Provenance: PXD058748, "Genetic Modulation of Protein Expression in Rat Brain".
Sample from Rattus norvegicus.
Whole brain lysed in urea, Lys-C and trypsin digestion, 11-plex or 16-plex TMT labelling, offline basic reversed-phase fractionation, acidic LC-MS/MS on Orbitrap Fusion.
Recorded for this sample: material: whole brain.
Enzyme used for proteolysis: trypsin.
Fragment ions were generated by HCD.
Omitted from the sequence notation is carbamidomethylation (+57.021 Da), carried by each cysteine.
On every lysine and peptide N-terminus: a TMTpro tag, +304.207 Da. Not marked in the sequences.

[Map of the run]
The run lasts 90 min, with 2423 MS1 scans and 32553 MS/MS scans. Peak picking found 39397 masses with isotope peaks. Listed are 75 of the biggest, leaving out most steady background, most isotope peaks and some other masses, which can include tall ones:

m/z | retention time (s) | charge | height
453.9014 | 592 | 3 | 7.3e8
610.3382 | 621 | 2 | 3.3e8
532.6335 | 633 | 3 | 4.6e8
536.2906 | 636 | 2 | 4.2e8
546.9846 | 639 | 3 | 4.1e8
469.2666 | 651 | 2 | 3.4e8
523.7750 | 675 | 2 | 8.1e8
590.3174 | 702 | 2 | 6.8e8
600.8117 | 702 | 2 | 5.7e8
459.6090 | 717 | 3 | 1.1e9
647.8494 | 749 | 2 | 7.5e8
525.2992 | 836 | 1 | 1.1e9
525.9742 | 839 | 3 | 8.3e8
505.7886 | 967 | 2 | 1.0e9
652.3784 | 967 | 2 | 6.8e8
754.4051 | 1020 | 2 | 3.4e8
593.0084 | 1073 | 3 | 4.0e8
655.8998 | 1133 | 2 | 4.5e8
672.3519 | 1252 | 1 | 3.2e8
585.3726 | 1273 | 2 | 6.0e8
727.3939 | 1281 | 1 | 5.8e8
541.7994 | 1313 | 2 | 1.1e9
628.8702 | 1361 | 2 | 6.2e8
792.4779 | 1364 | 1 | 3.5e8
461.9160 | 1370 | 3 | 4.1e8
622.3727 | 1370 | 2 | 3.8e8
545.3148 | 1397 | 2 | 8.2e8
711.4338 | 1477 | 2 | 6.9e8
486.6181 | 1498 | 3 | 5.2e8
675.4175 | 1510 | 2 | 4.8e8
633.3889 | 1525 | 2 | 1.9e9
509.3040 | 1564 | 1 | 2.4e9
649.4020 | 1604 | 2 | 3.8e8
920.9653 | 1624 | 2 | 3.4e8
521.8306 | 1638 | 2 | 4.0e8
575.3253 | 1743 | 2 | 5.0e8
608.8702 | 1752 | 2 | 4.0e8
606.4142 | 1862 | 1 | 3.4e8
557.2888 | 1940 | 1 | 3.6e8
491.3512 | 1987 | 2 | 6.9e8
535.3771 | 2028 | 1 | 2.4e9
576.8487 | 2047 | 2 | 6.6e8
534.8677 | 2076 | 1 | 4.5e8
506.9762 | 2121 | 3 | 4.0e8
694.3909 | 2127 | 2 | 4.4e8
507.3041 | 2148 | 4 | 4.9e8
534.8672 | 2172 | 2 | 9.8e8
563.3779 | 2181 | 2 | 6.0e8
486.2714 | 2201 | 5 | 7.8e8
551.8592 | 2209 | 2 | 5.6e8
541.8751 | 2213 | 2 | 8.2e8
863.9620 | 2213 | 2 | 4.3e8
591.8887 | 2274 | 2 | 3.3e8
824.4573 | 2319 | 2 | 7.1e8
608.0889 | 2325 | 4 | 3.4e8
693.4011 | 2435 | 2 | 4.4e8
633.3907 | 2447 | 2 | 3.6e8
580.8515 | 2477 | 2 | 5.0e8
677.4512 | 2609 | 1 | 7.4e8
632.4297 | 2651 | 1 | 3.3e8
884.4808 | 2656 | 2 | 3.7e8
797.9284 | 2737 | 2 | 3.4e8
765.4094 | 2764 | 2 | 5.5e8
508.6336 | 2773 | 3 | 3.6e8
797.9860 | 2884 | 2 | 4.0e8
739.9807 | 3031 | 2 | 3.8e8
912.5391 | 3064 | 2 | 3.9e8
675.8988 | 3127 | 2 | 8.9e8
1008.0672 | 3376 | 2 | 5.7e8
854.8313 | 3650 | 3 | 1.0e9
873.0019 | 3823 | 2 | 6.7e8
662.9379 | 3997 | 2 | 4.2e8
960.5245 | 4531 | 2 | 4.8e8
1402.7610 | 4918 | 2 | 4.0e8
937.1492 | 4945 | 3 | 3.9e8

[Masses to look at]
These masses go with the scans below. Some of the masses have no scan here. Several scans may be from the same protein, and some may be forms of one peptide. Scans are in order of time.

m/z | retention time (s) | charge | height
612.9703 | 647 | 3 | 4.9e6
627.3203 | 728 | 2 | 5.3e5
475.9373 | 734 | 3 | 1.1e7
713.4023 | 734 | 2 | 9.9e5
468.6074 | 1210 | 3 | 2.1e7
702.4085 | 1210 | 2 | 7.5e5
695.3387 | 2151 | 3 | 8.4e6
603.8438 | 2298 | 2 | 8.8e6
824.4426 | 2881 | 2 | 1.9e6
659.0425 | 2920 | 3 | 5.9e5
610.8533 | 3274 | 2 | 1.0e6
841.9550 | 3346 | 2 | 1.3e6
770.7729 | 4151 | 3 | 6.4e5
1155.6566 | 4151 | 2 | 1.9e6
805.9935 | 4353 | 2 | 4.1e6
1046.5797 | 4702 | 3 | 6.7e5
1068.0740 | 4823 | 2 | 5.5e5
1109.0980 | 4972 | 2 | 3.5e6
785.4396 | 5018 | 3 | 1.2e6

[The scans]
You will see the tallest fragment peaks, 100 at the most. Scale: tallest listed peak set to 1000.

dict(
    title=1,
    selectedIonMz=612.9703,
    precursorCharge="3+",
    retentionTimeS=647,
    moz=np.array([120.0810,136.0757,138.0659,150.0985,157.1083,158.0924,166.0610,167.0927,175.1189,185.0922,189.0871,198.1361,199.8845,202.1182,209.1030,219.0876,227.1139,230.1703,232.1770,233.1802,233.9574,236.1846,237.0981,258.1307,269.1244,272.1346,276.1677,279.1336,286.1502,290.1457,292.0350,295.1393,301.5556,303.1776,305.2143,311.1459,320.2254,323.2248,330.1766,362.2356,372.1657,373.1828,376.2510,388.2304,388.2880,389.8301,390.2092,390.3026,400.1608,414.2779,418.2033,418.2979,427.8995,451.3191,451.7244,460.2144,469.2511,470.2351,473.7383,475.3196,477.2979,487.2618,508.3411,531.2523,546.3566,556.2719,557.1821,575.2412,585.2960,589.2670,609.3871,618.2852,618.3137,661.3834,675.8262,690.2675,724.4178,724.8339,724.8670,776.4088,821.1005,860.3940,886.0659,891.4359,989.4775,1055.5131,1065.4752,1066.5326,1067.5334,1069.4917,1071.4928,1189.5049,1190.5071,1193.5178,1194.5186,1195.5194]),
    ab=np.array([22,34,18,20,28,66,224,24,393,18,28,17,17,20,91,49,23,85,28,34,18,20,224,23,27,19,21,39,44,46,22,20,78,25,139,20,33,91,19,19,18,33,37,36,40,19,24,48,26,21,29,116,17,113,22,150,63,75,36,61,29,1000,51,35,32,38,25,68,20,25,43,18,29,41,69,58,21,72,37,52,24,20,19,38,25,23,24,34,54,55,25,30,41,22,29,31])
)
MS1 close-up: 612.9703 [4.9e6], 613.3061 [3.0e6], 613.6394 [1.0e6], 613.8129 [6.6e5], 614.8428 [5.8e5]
Plausible peptides:
1. IGADDDTSRDPSQR, probability 99%
Peak identities: 175.1189 = y1; 303.1776 = y2; 390.2092 = y3; 487.2618 = y4; 473.7383 = y8++; 531.2523 = y9++; 418.2979 = b1; 475.3196 = b2; 546.3566 = b3; 661.3834 = b4; 776.4088 = b5; 891.4359 = b6; 618.3137 = b9++; 675.8262 = b10++; 157.1083 = y1-H2O; 158.0924 = y1-NH3; 286.1502 = y2-NH3; 373.1828 = y3-NH3; 469.2511 = y4-H2O; 470.2351 = y4-NH3; 390.3026 = a1; 185.0922 = PS internal; 189.0871 = TS internal; 272.1346 = RD internal; 460.2144 = DTSR internal; 305.2143 = tag ion

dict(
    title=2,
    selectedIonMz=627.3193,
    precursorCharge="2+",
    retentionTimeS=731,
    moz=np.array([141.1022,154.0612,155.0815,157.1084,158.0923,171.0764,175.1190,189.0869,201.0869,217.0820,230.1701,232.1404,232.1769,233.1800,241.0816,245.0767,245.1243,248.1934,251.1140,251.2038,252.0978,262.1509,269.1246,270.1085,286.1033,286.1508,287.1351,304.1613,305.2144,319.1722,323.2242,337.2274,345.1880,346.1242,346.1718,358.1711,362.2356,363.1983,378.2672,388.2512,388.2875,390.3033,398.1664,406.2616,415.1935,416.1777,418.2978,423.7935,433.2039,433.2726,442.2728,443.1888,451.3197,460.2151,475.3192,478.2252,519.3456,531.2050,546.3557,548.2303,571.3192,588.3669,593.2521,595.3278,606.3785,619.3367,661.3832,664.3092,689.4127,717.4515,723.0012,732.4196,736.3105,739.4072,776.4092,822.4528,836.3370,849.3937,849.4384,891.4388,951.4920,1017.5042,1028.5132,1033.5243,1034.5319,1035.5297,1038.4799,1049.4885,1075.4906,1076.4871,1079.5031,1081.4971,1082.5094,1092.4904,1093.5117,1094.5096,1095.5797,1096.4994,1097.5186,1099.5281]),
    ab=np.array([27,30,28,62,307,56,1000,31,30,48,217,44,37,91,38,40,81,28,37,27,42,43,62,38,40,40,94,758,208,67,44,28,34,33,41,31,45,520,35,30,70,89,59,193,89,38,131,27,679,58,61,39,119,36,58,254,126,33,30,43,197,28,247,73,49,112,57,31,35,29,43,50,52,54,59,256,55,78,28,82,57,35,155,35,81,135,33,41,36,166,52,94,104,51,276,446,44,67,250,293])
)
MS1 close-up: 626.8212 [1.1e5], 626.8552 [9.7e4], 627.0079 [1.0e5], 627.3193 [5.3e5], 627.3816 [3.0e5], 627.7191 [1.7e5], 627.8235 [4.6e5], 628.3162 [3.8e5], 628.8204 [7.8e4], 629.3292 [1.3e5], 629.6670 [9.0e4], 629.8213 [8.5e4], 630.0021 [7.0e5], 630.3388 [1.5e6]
Against scan 1, the neutral mass is about 583.27 Da lighter. The peaks in common include that scan's b1, b2, b3, b4, b5, b6 and y1.
Plausible peptides:
1. IGADDDTSR, probability 99%
Peak identities: 175.1190 = y1; 262.1509 = y2; 363.1983 = y3; 478.2252 = y4; 593.2521 = y5; 836.3370 = y8; 418.2978 = b1; 475.3192 = b2; 546.3557 = b3; 661.3832 = b4; 776.4092 = b5; 891.4388 = b6; 157.1084 = y1-H2O; 158.0923 = y1-NH3; 245.1243 = y2-NH3; 345.1880 = y3-H2O; 346.1718 = y3-NH3; 460.2151 = y4-H2O; 390.3033 = a1; 305.2144 = tag ion

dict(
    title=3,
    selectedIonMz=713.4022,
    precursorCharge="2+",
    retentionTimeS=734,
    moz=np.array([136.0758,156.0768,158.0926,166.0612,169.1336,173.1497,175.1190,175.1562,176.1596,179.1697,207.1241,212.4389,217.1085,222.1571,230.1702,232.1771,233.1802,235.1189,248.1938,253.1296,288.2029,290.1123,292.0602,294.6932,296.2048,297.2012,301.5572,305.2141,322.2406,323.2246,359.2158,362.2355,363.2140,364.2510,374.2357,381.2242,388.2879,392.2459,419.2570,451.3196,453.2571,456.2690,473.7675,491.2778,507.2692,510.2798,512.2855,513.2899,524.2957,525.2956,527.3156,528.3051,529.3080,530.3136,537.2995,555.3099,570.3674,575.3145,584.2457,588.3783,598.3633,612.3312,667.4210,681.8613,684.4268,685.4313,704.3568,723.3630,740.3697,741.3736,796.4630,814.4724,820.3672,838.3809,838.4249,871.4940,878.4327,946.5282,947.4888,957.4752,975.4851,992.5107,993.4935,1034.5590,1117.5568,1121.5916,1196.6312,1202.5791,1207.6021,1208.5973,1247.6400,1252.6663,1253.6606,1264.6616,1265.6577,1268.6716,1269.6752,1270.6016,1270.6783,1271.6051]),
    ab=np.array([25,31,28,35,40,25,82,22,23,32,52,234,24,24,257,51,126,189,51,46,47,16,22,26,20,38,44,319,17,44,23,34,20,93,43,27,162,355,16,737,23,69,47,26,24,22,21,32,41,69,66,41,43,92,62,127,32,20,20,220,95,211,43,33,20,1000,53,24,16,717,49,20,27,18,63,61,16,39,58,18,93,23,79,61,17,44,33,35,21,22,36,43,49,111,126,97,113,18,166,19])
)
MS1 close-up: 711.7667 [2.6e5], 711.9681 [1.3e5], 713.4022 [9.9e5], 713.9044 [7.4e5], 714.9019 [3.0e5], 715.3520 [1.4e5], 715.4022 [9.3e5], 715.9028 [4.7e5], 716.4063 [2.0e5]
Plausible peptides:
1. SYGEPHK, probability 99%
Peak identities: 451.3196 = y1; 588.3783 = y2; 685.4313 = y3; 814.4724 = y4; 871.4940 = y5; 1034.5590 = y6; 392.2459 = b1; 555.3099 = b2; 612.3312 = b3; 741.3736 = b4; 838.4249 = b5; 975.4851 = b6; 570.3674 = y2-H2O; 667.4210 = y3-H2O; 796.4630 = y4-H2O; 537.2995 = b2-H2O; 723.3630 = b4-H2O; 957.4752 = b6-H2O; 364.2510 = a1; 527.3156 = a2; 947.4888 = a6; 207.1241 = PH-CO internal; 235.1189 = PH internal; 136.0758 = imm(Y); 305.2141 = tag ion

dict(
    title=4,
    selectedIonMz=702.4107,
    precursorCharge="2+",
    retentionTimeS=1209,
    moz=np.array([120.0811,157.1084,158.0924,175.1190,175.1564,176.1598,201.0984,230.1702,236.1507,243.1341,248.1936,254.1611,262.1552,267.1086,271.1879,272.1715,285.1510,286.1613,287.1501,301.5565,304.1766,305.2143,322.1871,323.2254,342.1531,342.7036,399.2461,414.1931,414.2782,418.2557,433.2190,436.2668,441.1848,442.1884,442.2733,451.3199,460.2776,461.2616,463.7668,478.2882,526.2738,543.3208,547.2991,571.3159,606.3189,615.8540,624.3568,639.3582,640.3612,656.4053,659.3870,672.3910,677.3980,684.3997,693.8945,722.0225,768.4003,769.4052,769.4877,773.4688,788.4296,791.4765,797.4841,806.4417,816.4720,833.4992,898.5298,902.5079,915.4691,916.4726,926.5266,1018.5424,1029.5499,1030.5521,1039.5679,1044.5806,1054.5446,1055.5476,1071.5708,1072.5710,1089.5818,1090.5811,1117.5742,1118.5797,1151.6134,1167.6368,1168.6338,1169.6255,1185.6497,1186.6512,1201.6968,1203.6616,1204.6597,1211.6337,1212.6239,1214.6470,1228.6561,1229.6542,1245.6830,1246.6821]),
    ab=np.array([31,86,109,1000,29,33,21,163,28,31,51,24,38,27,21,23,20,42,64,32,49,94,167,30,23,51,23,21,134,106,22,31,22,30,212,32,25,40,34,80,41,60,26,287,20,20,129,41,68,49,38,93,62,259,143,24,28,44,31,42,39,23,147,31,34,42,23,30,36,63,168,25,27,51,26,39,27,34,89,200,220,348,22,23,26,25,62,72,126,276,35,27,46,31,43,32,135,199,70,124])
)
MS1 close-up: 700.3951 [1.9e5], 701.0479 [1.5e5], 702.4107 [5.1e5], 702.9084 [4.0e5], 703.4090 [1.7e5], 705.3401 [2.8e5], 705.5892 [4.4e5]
Plausible peptides:
1. HELIEFRR, probability 90%
Peak identities: 175.1190 = y1; 478.2882 = y3; 833.4992 = y6; 442.2733 = b1; 571.3159 = b2; 684.3997 = b3; 797.4841 = b4; 399.2461 = b4++; 926.5266 = b5; 463.7668 = b5++; 157.1084 = y1-H2O; 158.0924 = y1-NH3; 460.2776 = y3-H2O; 461.2616 = y3-NH3; 816.4720 = y6-NH3; 414.2782 = a1; 543.3208 = a2; 656.4053 = a3; 769.4877 = a4; 898.5298 = a5; 693.8945 = parent-NH3++; 433.2190 = EFR internal; 120.0811 = imm(F); 305.2143 = tag ion

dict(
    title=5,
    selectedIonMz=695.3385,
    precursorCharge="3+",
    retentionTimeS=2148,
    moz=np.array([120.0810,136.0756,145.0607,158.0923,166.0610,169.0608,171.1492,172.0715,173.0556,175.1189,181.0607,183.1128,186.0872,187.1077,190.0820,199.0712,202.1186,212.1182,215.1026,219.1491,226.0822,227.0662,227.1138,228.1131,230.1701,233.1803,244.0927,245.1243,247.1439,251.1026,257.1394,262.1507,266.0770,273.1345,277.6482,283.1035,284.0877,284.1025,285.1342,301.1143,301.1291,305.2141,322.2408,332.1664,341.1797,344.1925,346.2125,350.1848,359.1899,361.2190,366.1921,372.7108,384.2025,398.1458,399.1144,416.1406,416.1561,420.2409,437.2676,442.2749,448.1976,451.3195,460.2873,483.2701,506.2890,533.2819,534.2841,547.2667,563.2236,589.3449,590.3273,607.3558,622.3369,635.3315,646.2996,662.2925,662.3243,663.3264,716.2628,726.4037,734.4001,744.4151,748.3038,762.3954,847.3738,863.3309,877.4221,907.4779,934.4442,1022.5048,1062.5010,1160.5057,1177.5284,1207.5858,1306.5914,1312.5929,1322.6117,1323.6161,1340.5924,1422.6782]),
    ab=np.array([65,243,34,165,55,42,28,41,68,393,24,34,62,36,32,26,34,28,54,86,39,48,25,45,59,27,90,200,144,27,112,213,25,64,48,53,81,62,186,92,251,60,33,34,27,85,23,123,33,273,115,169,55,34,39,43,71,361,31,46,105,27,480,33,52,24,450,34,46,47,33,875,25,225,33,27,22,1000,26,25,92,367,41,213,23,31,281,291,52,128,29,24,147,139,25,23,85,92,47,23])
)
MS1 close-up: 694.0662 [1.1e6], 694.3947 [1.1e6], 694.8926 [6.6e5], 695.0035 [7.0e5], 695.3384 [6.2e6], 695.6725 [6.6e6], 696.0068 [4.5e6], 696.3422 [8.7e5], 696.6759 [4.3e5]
Plausible peptides:
1. DNEVDGQDYHFVVSR, probability 99%
Peak identities: 175.1189 = y1; 262.1507 = y2; 361.2190 = y3; 460.2873 = y4; 607.3558 = y5; 744.4151 = y6; 372.7108 = y6++; 907.4779 = y7; 1022.5048 = y8; 1207.5858 = y10; 1322.6117 = y11; 420.2409 = b1; 534.2841 = b2; 663.3264 = b3; 762.3954 = b4; 877.4221 = b5; 934.4442 = b6; 1062.5010 = b7; 1177.5284 = b8; 1340.5924 = b9; 158.0923 = y1-NH3; 245.1243 = y2-NH3; 344.1925 = y3-NH3; 442.2749 = y4-H2O; 589.3449 = y5-H2O; 590.3273 = y5-NH3; 726.4037 = y6-H2O; 646.2996 = b3-NH3; 1160.5057 = b8-NH3; 506.2890 = a2; 635.3315 = a3; 734.4001 = a4; 1312.5929 = a9; 145.0607 = DG-CO internal; 173.0556 = DG internal; 186.0872 = GQ internal; 187.1077 = VS internal; 215.1026 = VD internal; 219.1491 = FV-CO internal; 226.0822 = NE-H2O internal; 244.0927 = NE internal; 247.1439 = FV internal; 257.1394 = HF-CO internal; 273.1345 = YH-CO internal; 285.1342 = HF internal; 301.1143 = DGQ internal; 301.1291 = YH internal; 346.2125 = FVV internal; 384.2025 = HFV internal; 416.1406 = DGQD internal; 416.1561 = DYH internal; 448.1976 = YHF internal; 483.2701 = HFVV internal; 547.2667 = YHFV internal; 563.2236 = DYHF internal; 120.0810 = imm(F); 136.0756 = imm(Y); 305.2141 = tag ion; 1323.6161 = y11 13C

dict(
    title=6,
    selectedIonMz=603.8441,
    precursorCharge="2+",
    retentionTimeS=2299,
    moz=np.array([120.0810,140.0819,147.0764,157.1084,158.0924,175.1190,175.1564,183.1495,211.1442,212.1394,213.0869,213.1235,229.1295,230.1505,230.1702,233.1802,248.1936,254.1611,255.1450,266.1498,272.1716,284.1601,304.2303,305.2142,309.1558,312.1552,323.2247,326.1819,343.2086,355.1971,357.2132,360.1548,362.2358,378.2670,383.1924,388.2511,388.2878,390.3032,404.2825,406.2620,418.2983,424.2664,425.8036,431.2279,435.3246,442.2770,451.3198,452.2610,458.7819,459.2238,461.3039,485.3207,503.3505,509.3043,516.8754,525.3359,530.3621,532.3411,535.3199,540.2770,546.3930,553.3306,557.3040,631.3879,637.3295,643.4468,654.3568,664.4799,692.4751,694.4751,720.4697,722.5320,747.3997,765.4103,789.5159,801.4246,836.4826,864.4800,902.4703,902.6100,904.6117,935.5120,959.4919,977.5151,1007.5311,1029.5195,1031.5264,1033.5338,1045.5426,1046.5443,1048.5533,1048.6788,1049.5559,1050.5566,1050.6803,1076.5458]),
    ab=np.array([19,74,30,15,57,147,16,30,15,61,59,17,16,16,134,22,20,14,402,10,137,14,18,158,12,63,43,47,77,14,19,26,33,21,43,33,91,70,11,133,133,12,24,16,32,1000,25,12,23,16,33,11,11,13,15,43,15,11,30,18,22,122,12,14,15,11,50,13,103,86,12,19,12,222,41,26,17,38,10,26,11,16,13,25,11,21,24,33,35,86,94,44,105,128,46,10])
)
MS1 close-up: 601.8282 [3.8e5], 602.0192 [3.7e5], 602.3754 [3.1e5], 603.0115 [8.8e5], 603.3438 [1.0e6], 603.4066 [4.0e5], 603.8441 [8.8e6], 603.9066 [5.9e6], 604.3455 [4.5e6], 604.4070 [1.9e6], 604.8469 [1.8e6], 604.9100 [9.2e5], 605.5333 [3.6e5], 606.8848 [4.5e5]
Plausible peptides:
1. TFPDVAPR, probability 99%
Peak identities: 175.1190 = y1; 272.1716 = y2; 343.2086 = y3; 442.2770 = y4; 557.3040 = y5; 654.3568 = y6; 801.4246 = y7; 406.2620 = b1; 553.3306 = b2; 765.4103 = b4; 864.4800 = b5; 935.5120 = b6; 157.1084 = y1-H2O; 158.0924 = y1-NH3; 254.1611 = y2-H2O; 255.1450 = y2-NH3; 326.1819 = y3-NH3; 424.2664 = y4-H2O; 540.2770 = y5-NH3; 637.3295 = y6-NH3; 535.3199 = b2-H2O; 747.3997 = b4-H2O; 378.2670 = a1; 525.3359 = a2; 836.4826 = a5; 213.0869 = PD internal; 312.1552 = PDV internal; 360.1548 = FPD internal; 383.1924 = PDVA internal; 459.2238 = FPDV internal; 120.0810 = imm(F); 305.2142 = tag ion

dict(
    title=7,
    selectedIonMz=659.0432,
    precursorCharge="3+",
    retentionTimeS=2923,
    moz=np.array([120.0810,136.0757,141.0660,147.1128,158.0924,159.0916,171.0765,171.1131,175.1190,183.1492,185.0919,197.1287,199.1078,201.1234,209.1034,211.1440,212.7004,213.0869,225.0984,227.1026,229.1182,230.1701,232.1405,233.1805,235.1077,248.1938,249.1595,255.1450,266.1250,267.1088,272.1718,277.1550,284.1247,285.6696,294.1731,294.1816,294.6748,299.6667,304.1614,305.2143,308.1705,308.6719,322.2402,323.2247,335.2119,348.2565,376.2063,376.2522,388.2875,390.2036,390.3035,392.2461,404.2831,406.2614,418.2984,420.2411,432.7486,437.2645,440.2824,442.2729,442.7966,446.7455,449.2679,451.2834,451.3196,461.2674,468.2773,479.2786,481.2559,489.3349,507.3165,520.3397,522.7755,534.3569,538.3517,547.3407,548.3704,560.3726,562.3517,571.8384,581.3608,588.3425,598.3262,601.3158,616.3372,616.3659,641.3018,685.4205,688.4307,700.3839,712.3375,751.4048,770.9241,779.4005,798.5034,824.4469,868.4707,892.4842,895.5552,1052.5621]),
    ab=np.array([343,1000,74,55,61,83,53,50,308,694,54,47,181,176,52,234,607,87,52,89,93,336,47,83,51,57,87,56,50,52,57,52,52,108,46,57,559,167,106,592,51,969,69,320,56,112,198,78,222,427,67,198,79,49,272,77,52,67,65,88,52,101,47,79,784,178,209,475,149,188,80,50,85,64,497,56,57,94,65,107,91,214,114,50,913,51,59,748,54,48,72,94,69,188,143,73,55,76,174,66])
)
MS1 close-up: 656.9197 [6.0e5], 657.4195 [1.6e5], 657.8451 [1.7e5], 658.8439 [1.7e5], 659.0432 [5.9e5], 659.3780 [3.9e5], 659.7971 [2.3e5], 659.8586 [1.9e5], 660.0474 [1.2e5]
Plausible peptides:
1. SSHYLSTPIFSK, probability 99%
Peak identities: 451.3196 = y1; 538.3517 = y2; 685.4205 = y3; 798.5034 = y4; 895.5552 = y5; 392.2461 = b1; 479.2786 = b2; 616.3372 = b3; 308.6719 = b3++; 779.4005 = b4; 390.2036 = b4++; 892.4842 = b5; 446.7455 = b5++; 520.3397 = y2-H2O; 461.2674 = b2-H2O; 598.3262 = b3-H2O; 299.6667 = b3-H2O++; 481.2559 = b6-H2O++; 451.2834 = a2; 588.3425 = a3; 751.4048 = a4; 171.1131 = TP-CO internal; 183.1492 = PI-CO internal; 199.1078 = TP internal; 201.1234 = LS internal; 211.1440 = PI internal; 225.0984 = SH internal; 235.1077 = FS internal; 249.1595 = YL-CO internal; 277.1550 = YL internal; 120.0810 = imm(F); 136.0757 = imm(Y); 305.2143 = tag ion

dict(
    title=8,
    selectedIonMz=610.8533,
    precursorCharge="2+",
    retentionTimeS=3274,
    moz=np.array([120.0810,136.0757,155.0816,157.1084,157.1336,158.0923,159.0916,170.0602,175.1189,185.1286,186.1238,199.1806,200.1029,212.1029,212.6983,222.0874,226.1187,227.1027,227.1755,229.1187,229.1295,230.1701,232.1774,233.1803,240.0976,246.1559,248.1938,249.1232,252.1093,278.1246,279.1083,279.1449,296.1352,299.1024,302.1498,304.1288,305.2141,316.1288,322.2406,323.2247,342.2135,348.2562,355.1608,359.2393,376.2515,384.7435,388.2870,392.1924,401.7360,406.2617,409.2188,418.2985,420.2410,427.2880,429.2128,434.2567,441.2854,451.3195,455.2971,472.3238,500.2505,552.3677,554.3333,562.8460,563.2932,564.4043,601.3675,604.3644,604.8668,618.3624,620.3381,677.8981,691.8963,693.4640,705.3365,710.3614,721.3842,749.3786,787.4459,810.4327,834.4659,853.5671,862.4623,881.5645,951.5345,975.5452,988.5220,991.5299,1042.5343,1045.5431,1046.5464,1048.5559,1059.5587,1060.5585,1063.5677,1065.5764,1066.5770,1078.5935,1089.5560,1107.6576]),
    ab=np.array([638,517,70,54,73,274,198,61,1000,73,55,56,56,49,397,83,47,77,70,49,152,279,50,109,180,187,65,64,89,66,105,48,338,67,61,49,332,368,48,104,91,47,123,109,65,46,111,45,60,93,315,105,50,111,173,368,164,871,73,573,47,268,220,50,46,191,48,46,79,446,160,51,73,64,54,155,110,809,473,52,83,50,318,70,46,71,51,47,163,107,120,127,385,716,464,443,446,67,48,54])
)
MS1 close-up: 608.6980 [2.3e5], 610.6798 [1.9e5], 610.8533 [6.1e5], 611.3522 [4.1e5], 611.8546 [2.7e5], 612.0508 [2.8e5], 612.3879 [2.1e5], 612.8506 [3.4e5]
Plausible peptides:
1. EWEILAR, probability 95%
Peak identities: 175.1189 = y1; 246.1559 = y2; 359.2393 = y3; 472.3238 = y4; 601.3675 = y5; 787.4459 = y6; 434.2567 = b1; 620.3381 = b2; 749.3786 = b3; 862.4623 = b4; 975.5452 = b5; 157.1084 = y1-H2O; 158.0923 = y1-NH3; 229.1295 = y2-NH3; 342.2135 = y3-NH3; 455.2971 = y4-NH3; 406.2617 = a1; 721.3842 = a3; 834.4659 = a4; 429.2128 = WEI internal; 159.0916 = imm(W); 305.2141 = tag ion

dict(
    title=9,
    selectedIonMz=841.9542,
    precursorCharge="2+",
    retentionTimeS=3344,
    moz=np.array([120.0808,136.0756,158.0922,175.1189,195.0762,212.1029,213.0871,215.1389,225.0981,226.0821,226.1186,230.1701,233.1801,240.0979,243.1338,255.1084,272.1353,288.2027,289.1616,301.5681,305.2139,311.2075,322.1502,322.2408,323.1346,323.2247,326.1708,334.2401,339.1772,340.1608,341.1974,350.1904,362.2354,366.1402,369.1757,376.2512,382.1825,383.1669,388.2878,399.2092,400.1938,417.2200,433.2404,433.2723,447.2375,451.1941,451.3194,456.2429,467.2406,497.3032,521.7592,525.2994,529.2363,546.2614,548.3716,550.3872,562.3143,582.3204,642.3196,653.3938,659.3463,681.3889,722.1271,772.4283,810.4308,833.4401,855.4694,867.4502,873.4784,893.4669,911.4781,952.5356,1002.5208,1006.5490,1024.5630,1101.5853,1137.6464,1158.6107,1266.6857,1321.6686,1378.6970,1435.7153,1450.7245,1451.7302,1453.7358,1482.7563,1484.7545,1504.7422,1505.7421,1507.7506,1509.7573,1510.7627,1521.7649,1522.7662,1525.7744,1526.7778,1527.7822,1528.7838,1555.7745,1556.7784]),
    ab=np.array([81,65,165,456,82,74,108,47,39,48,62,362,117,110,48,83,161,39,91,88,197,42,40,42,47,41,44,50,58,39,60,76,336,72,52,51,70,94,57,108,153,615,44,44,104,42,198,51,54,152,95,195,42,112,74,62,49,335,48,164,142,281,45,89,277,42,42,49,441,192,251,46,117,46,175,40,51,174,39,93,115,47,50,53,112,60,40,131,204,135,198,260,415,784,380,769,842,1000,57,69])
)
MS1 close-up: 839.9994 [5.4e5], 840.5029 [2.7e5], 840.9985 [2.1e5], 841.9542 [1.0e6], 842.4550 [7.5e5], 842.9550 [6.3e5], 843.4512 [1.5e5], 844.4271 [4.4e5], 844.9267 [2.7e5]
Plausible peptides:
1. GYGVETLLEQNR, probability 99%
Peak identities: 175.1189 = y1; 289.1616 = y2; 417.2200 = y3; 546.2614 = y4; 659.3463 = y5; 772.4283 = y6; 873.4784 = y7; 1002.5208 = y8; 1101.5853 = y9; 1158.6107 = y10; 1321.6686 = y11; 362.2354 = b1; 525.2994 = b2; 582.3204 = b3; 681.3889 = b4; 810.4308 = b5; 911.4781 = b6; 1024.5630 = b7; 1137.6464 = b8; 1266.6857 = b9; 158.0922 = y1-NH3; 272.1353 = y2-NH3; 399.2092 = y3-H2O; 400.1938 = y3-NH3; 529.2363 = y4-NH3; 642.3196 = y5-NH3; 855.4694 = y7-H2O; 893.4669 = b6-H2O; 1006.5490 = b7-H2O; 334.2401 = a1; 497.3032 = a2; 653.3938 = a4; 833.4401 = parent-NH3++; 136.0756 = imm(Y); 305.2139 = tag ion

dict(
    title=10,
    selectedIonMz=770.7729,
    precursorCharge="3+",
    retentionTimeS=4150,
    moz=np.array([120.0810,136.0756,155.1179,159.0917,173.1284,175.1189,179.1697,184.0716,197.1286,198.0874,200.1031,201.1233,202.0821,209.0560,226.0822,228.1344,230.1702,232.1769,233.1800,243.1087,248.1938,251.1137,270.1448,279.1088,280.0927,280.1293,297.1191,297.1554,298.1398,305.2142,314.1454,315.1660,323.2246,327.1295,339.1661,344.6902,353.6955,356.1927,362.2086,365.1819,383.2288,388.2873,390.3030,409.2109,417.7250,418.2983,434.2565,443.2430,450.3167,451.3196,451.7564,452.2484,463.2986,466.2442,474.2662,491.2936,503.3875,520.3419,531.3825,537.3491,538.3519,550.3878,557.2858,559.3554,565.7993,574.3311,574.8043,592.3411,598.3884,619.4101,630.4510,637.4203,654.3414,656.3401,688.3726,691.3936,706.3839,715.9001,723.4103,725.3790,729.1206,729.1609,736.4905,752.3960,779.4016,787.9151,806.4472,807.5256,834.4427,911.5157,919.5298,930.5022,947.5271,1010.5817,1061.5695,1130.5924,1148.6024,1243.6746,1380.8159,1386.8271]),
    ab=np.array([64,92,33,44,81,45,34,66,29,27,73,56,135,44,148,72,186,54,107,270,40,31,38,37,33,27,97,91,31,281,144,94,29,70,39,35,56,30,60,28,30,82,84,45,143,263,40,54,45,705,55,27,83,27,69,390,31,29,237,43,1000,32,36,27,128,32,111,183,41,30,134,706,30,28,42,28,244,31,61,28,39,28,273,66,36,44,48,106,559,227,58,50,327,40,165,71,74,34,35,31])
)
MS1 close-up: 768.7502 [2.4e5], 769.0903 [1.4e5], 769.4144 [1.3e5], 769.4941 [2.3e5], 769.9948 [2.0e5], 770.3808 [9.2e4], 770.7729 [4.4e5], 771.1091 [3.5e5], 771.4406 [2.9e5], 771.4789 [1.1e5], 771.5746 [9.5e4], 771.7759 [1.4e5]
Plausible peptides:
1. WTNQLNSLNQAVVSK, probability 99%
Peak identities: 451.3196 = y1; 538.3519 = y2; 637.4203 = y3; 736.4905 = y4; 807.5256 = y5; 491.2936 = b1; 592.3411 = b2; 706.3839 = b3; 834.4427 = b4; 947.5271 = b5; 1061.5695 = b6; 1148.6024 = b7; 520.3419 = y2-H2O; 619.4101 = y3-H2O; 574.3311 = b2-H2O; 688.3726 = b3-H2O; 930.5022 = b5-NH3; 1130.5924 = b7-H2O; 1243.6746 = b8-H2O; 463.2986 = a1; 806.4472 = a4; 919.5298 = a5; 173.1284 = SL-CO internal; 184.0716 = NS-H2O internal; 200.1031 = QA internal; 201.1233 = SL internal; 202.0821 = NS internal; 228.1344 = LN internal; 243.1087 = NQ internal; 297.1554 = LNS-H2O internal; 314.1454 = NQA internal; 315.1660 = LNS internal; 356.1927 = NQL internal; 159.0917 = imm(W); 305.2142 = tag ion

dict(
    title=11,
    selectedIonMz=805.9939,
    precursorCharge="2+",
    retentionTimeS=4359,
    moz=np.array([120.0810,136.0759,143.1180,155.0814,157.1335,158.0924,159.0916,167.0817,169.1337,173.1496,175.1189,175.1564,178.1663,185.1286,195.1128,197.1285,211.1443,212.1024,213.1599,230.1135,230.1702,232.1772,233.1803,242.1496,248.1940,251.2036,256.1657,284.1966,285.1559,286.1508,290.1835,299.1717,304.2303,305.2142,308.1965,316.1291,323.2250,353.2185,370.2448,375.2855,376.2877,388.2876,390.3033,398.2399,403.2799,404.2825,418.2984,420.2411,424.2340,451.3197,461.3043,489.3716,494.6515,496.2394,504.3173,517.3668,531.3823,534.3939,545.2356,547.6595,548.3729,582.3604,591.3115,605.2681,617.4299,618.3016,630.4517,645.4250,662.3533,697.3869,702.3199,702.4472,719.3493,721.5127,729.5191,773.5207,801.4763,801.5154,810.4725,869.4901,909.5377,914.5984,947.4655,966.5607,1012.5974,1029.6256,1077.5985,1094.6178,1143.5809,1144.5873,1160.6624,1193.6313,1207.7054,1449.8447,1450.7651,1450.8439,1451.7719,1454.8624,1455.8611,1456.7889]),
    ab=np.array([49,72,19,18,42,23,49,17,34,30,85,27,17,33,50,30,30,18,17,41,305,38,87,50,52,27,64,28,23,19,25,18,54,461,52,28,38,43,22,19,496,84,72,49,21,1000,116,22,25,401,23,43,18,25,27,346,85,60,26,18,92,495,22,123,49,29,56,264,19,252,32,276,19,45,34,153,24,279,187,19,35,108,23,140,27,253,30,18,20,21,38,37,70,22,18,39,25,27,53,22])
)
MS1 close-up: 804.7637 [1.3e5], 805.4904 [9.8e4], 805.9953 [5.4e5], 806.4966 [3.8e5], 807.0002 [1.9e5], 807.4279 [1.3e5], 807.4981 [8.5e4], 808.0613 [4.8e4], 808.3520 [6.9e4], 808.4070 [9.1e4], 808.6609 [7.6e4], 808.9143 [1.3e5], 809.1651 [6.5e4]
Plausible peptides:
1. VLQGVIDMK, probability 99%
Peak identities: 451.3197 = y1; 582.3604 = y2; 697.3869 = y3; 810.4725 = y4; 909.5377 = y5; 966.5607 = y6; 1094.6178 = y7; 1207.7054 = y8; 404.2825 = b1; 517.3668 = b2; 645.4250 = b3; 702.4472 = b4; 801.5154 = b5; 914.5984 = b6; 1029.6256 = b7; 1160.6624 = b8; 1077.5985 = y7-NH3; 1012.5974 = b7-NH3; 376.2877 = a1; 489.3716 = a2; 617.4299 = a3; 773.5207 = a5; 213.1599 = VI internal; 242.1496 = LQ internal; 285.1559 = QGV internal; 299.1717 = LQG internal; 398.2399 = LQGV internal; 305.2142 = tag ion

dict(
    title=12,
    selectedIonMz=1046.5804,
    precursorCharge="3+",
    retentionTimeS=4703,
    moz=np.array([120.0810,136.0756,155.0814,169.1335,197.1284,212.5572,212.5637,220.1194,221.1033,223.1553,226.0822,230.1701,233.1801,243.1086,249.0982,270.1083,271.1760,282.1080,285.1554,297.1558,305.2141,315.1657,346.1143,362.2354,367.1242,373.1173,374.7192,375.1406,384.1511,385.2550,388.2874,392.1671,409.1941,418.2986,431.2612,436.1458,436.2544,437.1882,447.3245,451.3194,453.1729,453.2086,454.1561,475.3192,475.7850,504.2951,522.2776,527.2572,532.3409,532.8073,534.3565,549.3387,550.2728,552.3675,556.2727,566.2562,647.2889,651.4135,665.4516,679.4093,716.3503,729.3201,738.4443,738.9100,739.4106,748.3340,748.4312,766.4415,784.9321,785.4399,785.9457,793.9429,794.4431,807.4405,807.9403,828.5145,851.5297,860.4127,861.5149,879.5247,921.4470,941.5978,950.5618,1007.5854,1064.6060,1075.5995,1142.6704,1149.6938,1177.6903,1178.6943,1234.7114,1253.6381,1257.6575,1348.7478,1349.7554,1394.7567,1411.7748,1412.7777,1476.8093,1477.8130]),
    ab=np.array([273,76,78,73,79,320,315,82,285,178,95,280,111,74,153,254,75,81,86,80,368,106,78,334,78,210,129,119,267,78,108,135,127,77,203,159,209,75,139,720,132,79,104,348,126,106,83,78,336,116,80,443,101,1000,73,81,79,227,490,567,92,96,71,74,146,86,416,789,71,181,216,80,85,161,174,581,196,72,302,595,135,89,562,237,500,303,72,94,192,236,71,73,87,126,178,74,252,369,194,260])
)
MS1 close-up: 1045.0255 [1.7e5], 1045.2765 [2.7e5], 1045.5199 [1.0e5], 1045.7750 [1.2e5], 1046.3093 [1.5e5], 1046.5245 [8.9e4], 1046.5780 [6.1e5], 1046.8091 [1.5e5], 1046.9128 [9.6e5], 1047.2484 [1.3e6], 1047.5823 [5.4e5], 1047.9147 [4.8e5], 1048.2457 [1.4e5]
Plausible peptides:
1. GLGFSIAGGIGNQHIPGDNSIYITK, probability 99%
Peak identities: 451.3194 = y1; 552.3675 = y2; 665.4516 = y3; 828.5145 = y4; 941.5978 = y5; 1142.6704 = y7; 1411.7748 = y10; 362.2354 = b1; 475.3192 = b2; 532.3409 = b3; 679.4093 = b4; 766.4415 = b5; 879.5247 = b6; 950.5618 = b7; 1007.5854 = b8; 1064.6060 = b9; 1177.6903 = b10; 1234.7114 = b11; 1348.7478 = b12; 1476.8093 = b13; 807.4405 = b14++; 534.3565 = y2-H2O; 1394.7567 = y10-NH3; 748.4312 = b5-H2O; 861.5149 = b6-H2O; 447.3245 = a2; 651.4135 = a4; 738.4443 = a5; 851.5297 = a6; 1149.6938 = a10; 155.0814 = PG internal; 243.1086 = NQ internal; 270.1083 = PGD internal; 285.1554 = IGN internal; 297.1558 = NSI-H2O internal; 315.1657 = NSI internal; 384.1511 = PGDN internal; 437.1882 = GNQH internal; 120.0810 = imm(F); 136.0756 = imm(Y); 305.2141 = tag ion; 807.9403 = b14++ 13C; 1178.6943 = b10 13C; 1349.7554 = b12 13C; 1412.7777 = y10 13C; 1477.8130 = b13 13C

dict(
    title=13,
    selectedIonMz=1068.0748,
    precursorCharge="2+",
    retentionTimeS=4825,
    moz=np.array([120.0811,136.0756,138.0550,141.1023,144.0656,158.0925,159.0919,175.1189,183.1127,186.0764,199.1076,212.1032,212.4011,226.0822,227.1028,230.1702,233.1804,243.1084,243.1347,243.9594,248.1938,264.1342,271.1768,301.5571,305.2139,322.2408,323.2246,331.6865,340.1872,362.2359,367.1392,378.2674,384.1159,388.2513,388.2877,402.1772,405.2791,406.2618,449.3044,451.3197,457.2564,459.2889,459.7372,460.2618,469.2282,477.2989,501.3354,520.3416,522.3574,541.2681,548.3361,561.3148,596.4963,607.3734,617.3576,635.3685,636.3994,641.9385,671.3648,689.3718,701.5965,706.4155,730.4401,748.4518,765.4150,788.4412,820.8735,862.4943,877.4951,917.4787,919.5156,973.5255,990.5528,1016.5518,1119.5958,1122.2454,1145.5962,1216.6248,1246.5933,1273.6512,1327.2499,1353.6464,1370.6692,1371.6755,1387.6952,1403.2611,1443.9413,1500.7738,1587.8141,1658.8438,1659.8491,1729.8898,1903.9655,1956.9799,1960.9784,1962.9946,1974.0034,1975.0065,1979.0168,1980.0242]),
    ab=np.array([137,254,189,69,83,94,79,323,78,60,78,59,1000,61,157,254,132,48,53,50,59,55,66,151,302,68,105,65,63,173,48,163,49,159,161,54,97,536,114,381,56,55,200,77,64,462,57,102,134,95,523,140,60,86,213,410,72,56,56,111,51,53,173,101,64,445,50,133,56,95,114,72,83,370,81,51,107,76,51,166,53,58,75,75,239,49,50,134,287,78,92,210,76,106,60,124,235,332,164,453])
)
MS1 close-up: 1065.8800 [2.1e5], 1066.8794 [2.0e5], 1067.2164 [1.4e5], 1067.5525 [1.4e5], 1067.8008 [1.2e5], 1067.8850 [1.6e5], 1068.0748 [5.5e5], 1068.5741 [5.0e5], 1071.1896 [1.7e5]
Plausible peptides:
1. TAASINGAEVEVQSWLR, probability 99%
Peak identities: 175.1189 = y1; 561.3148 = y4; 689.3718 = y5; 788.4412 = y6; 917.4787 = y7; 1016.5518 = y8; 1145.5962 = y9; 1216.6248 = y10; 1273.6512 = y11; 1387.6952 = y12; 1500.7738 = y13; 1587.8141 = y14; 1658.8438 = y15; 1729.8898 = y16; 406.2618 = b1; 477.2989 = b2; 548.3361 = b3; 635.3685 = b4; 748.4518 = b5; 862.4943 = b6; 919.5156 = b7; 990.5528 = b8; 1119.5958 = b9; 158.0925 = y1-NH3; 271.1768 = y2-NH3; 457.2564 = y3-NH3; 671.3648 = y5-H2O; 1370.6692 = y12-NH3; 459.2889 = b2-H2O; 617.3576 = b4-H2O; 730.4401 = b5-H2O; 973.5255 = b8-NH3; 378.2674 = a1; 449.3044 = a2; 520.3416 = a3; 607.3734 = a4; 243.1084 = NGA internal; 402.1772 = QSW internal; 159.0919 = imm(W); 305.2139 = tag ion; 1371.6755 = y12-NH3 13C; 1659.8491 = y15 13C

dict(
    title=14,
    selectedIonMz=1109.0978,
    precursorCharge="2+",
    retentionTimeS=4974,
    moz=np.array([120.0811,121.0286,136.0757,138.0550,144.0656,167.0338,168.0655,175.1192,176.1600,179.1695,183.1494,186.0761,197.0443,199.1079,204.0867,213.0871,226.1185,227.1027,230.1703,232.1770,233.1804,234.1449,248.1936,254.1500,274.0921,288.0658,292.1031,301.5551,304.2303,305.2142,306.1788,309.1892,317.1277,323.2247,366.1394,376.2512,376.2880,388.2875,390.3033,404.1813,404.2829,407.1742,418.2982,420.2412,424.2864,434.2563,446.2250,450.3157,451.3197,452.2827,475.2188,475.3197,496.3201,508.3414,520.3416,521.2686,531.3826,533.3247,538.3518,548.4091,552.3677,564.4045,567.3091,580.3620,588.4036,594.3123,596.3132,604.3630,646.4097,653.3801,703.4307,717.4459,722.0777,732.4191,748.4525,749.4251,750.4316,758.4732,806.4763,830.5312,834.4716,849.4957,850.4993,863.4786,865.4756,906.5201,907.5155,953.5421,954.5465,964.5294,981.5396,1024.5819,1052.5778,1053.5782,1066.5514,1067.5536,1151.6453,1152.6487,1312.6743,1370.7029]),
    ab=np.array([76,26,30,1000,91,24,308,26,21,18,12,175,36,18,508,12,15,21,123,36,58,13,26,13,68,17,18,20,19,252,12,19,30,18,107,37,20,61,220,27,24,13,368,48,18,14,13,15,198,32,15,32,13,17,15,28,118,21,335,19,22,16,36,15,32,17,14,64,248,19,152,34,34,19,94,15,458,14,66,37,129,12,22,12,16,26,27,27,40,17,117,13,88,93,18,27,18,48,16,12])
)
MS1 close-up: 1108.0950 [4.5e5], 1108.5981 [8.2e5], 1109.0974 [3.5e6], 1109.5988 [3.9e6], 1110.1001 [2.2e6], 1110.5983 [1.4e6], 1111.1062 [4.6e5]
Plausible peptides:
1. ILDGMFAVCGVPDSK, probability 99%
Peak identities: 451.3197 = y1; 538.3518 = y2; 653.3801 = y3; 750.4316 = y4; 849.4957 = y5; 906.5201 = y6; 1066.5514 = y7; 418.2982 = b1; 531.3826 = b2; 646.4097 = b3; 703.4307 = b4; 834.4716 = b5; 981.5396 = b6; 1052.5778 = b7; 1151.6453 = b8; 520.3416 = y2-H2O; 732.4191 = y4-H2O; 390.3033 = a1; 806.4763 = a5; 953.5421 = a6; 1024.5819 = a7; 254.1500 = GVP internal; 317.1277 = VCG internal; 407.1742 = GMFA internal; 120.0811 = imm(F); 305.2142 = tag ion; 907.5155 = y6 13C; 1053.5782 = b7 13C

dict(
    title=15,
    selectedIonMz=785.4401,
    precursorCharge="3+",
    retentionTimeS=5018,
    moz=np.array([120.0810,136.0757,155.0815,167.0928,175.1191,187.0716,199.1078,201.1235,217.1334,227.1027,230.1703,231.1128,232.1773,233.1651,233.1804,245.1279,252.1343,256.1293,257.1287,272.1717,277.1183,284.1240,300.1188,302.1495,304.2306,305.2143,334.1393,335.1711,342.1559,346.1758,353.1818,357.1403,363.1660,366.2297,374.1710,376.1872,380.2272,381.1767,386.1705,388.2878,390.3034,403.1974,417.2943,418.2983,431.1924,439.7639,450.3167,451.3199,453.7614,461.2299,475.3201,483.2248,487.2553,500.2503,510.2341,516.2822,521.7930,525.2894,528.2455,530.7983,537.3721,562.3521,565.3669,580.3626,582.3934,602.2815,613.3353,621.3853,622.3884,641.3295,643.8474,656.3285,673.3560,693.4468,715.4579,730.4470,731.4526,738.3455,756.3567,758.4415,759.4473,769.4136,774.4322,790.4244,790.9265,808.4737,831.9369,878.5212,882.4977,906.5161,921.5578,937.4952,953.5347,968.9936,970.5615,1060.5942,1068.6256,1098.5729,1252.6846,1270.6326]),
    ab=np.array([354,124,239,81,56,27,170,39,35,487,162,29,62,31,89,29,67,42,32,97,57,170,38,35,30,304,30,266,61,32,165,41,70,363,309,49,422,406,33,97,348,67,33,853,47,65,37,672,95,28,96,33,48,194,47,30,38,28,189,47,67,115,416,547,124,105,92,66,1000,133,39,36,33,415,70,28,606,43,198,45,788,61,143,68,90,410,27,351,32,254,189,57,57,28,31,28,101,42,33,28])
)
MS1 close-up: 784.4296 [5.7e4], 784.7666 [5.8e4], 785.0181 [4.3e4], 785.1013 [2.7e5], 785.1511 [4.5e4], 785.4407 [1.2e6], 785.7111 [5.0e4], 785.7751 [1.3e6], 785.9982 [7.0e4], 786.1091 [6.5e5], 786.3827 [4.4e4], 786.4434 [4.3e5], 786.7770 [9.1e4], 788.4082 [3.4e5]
Plausible peptides:
1. LFGHFPGPEFLDIEK, probability 99%
Peak identities: 451.3199 = y1; 580.3626 = y2; 693.4468 = y3; 808.4737 = y4; 921.5578 = y5; 1068.6256 = y6; 418.2983 = b1; 565.3669 = b2; 622.3884 = b3; 759.4473 = b4; 380.2272 = b4++; 906.5161 = b5; 453.7614 = b5++; 1060.5942 = b7; 530.7983 = b7++; 643.8474 = b9++; 562.3521 = y2-H2O; 521.7930 = b7-H2O++; 390.3034 = a1; 537.3721 = a2; 731.4526 = a4; 878.5212 = a5; 155.0815 = PG internal; 199.1078 = PE-CO internal; 217.1334 = FP-CO internal; 227.1027 = PE internal; 245.1279 = FP internal; 252.1343 = PGP internal; 277.1183 = EF internal; 284.1240 = GPE internal; 302.1495 = FPG internal; 342.1559 = FGH internal; 374.1710 = PEF internal; 376.1872 = FLD internal; 381.1767 = PGPE internal; 431.1924 = GPEF internal; 487.2553 = PEFL internal; 528.2455 = PGPEF internal; 602.2815 = PEFLD internal; 641.3295 = PGPEFL internal; 120.0810 = imm(F); 305.2143 = tag ion

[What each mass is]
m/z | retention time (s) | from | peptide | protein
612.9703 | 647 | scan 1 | IGADDDTSRDPSQR | Mmrn2
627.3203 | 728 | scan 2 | IGADDDTSR | Mmrn2
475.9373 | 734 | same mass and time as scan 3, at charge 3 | SYGEPHK | Sec24b
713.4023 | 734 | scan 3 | SYGEPHK | Sec24b
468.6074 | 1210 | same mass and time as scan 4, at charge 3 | HELIEFRR | Cltc
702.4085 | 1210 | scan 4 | HELIEFRR | Cltc
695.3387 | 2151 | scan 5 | DNEVDGQDYHFVVSR | Dlg3
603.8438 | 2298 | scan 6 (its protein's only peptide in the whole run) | TFPDVAPR | Nisch (rests on one peptide)
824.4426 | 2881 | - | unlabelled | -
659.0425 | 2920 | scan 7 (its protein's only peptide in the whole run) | SSHYLSTPIFSK | RCG29047, isoform CRA_a (A6HUX2) (rests on one peptide)
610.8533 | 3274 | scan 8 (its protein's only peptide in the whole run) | EWEILAR | Ralgdsl3 (rests on one peptide)
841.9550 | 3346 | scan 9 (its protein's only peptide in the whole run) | GYGVETLLEQNR | Fam120b (rests on one peptide)
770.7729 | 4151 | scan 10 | WTNQLNSLNQAVVSK | Cops2
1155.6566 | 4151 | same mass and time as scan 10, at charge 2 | WTNQLNSLNQAVVSK | Cops2
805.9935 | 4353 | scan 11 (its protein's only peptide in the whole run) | VLQGVIDMK | Armc8 (rests on one peptide)
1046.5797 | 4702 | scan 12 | GLGFSIAGGIGNQHIPGDNSIYITK | Dlg3
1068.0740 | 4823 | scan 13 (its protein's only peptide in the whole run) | TAASINGAEVEVQSWLR | Ston2 (rests on one peptide)
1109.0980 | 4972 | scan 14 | ILDGMFAVCGVPDSK | Hars1
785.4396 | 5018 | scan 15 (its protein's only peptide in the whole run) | LFGHFPGPEFLDIEK | Arhgap12 (rests on one peptide)

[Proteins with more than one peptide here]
- Scans 1 and 2: 2 peptides of Multimerin 2 (Mmrn2, A0A8I6GHU7). These scans cover residues 97-110 of its 1030 residues.
- Scans 5 and 12: 2 peptides of Disks large homolog 3 (Dlg3, Q62936). These scans cover residues 253-277 and 697-711 of its 849 residues.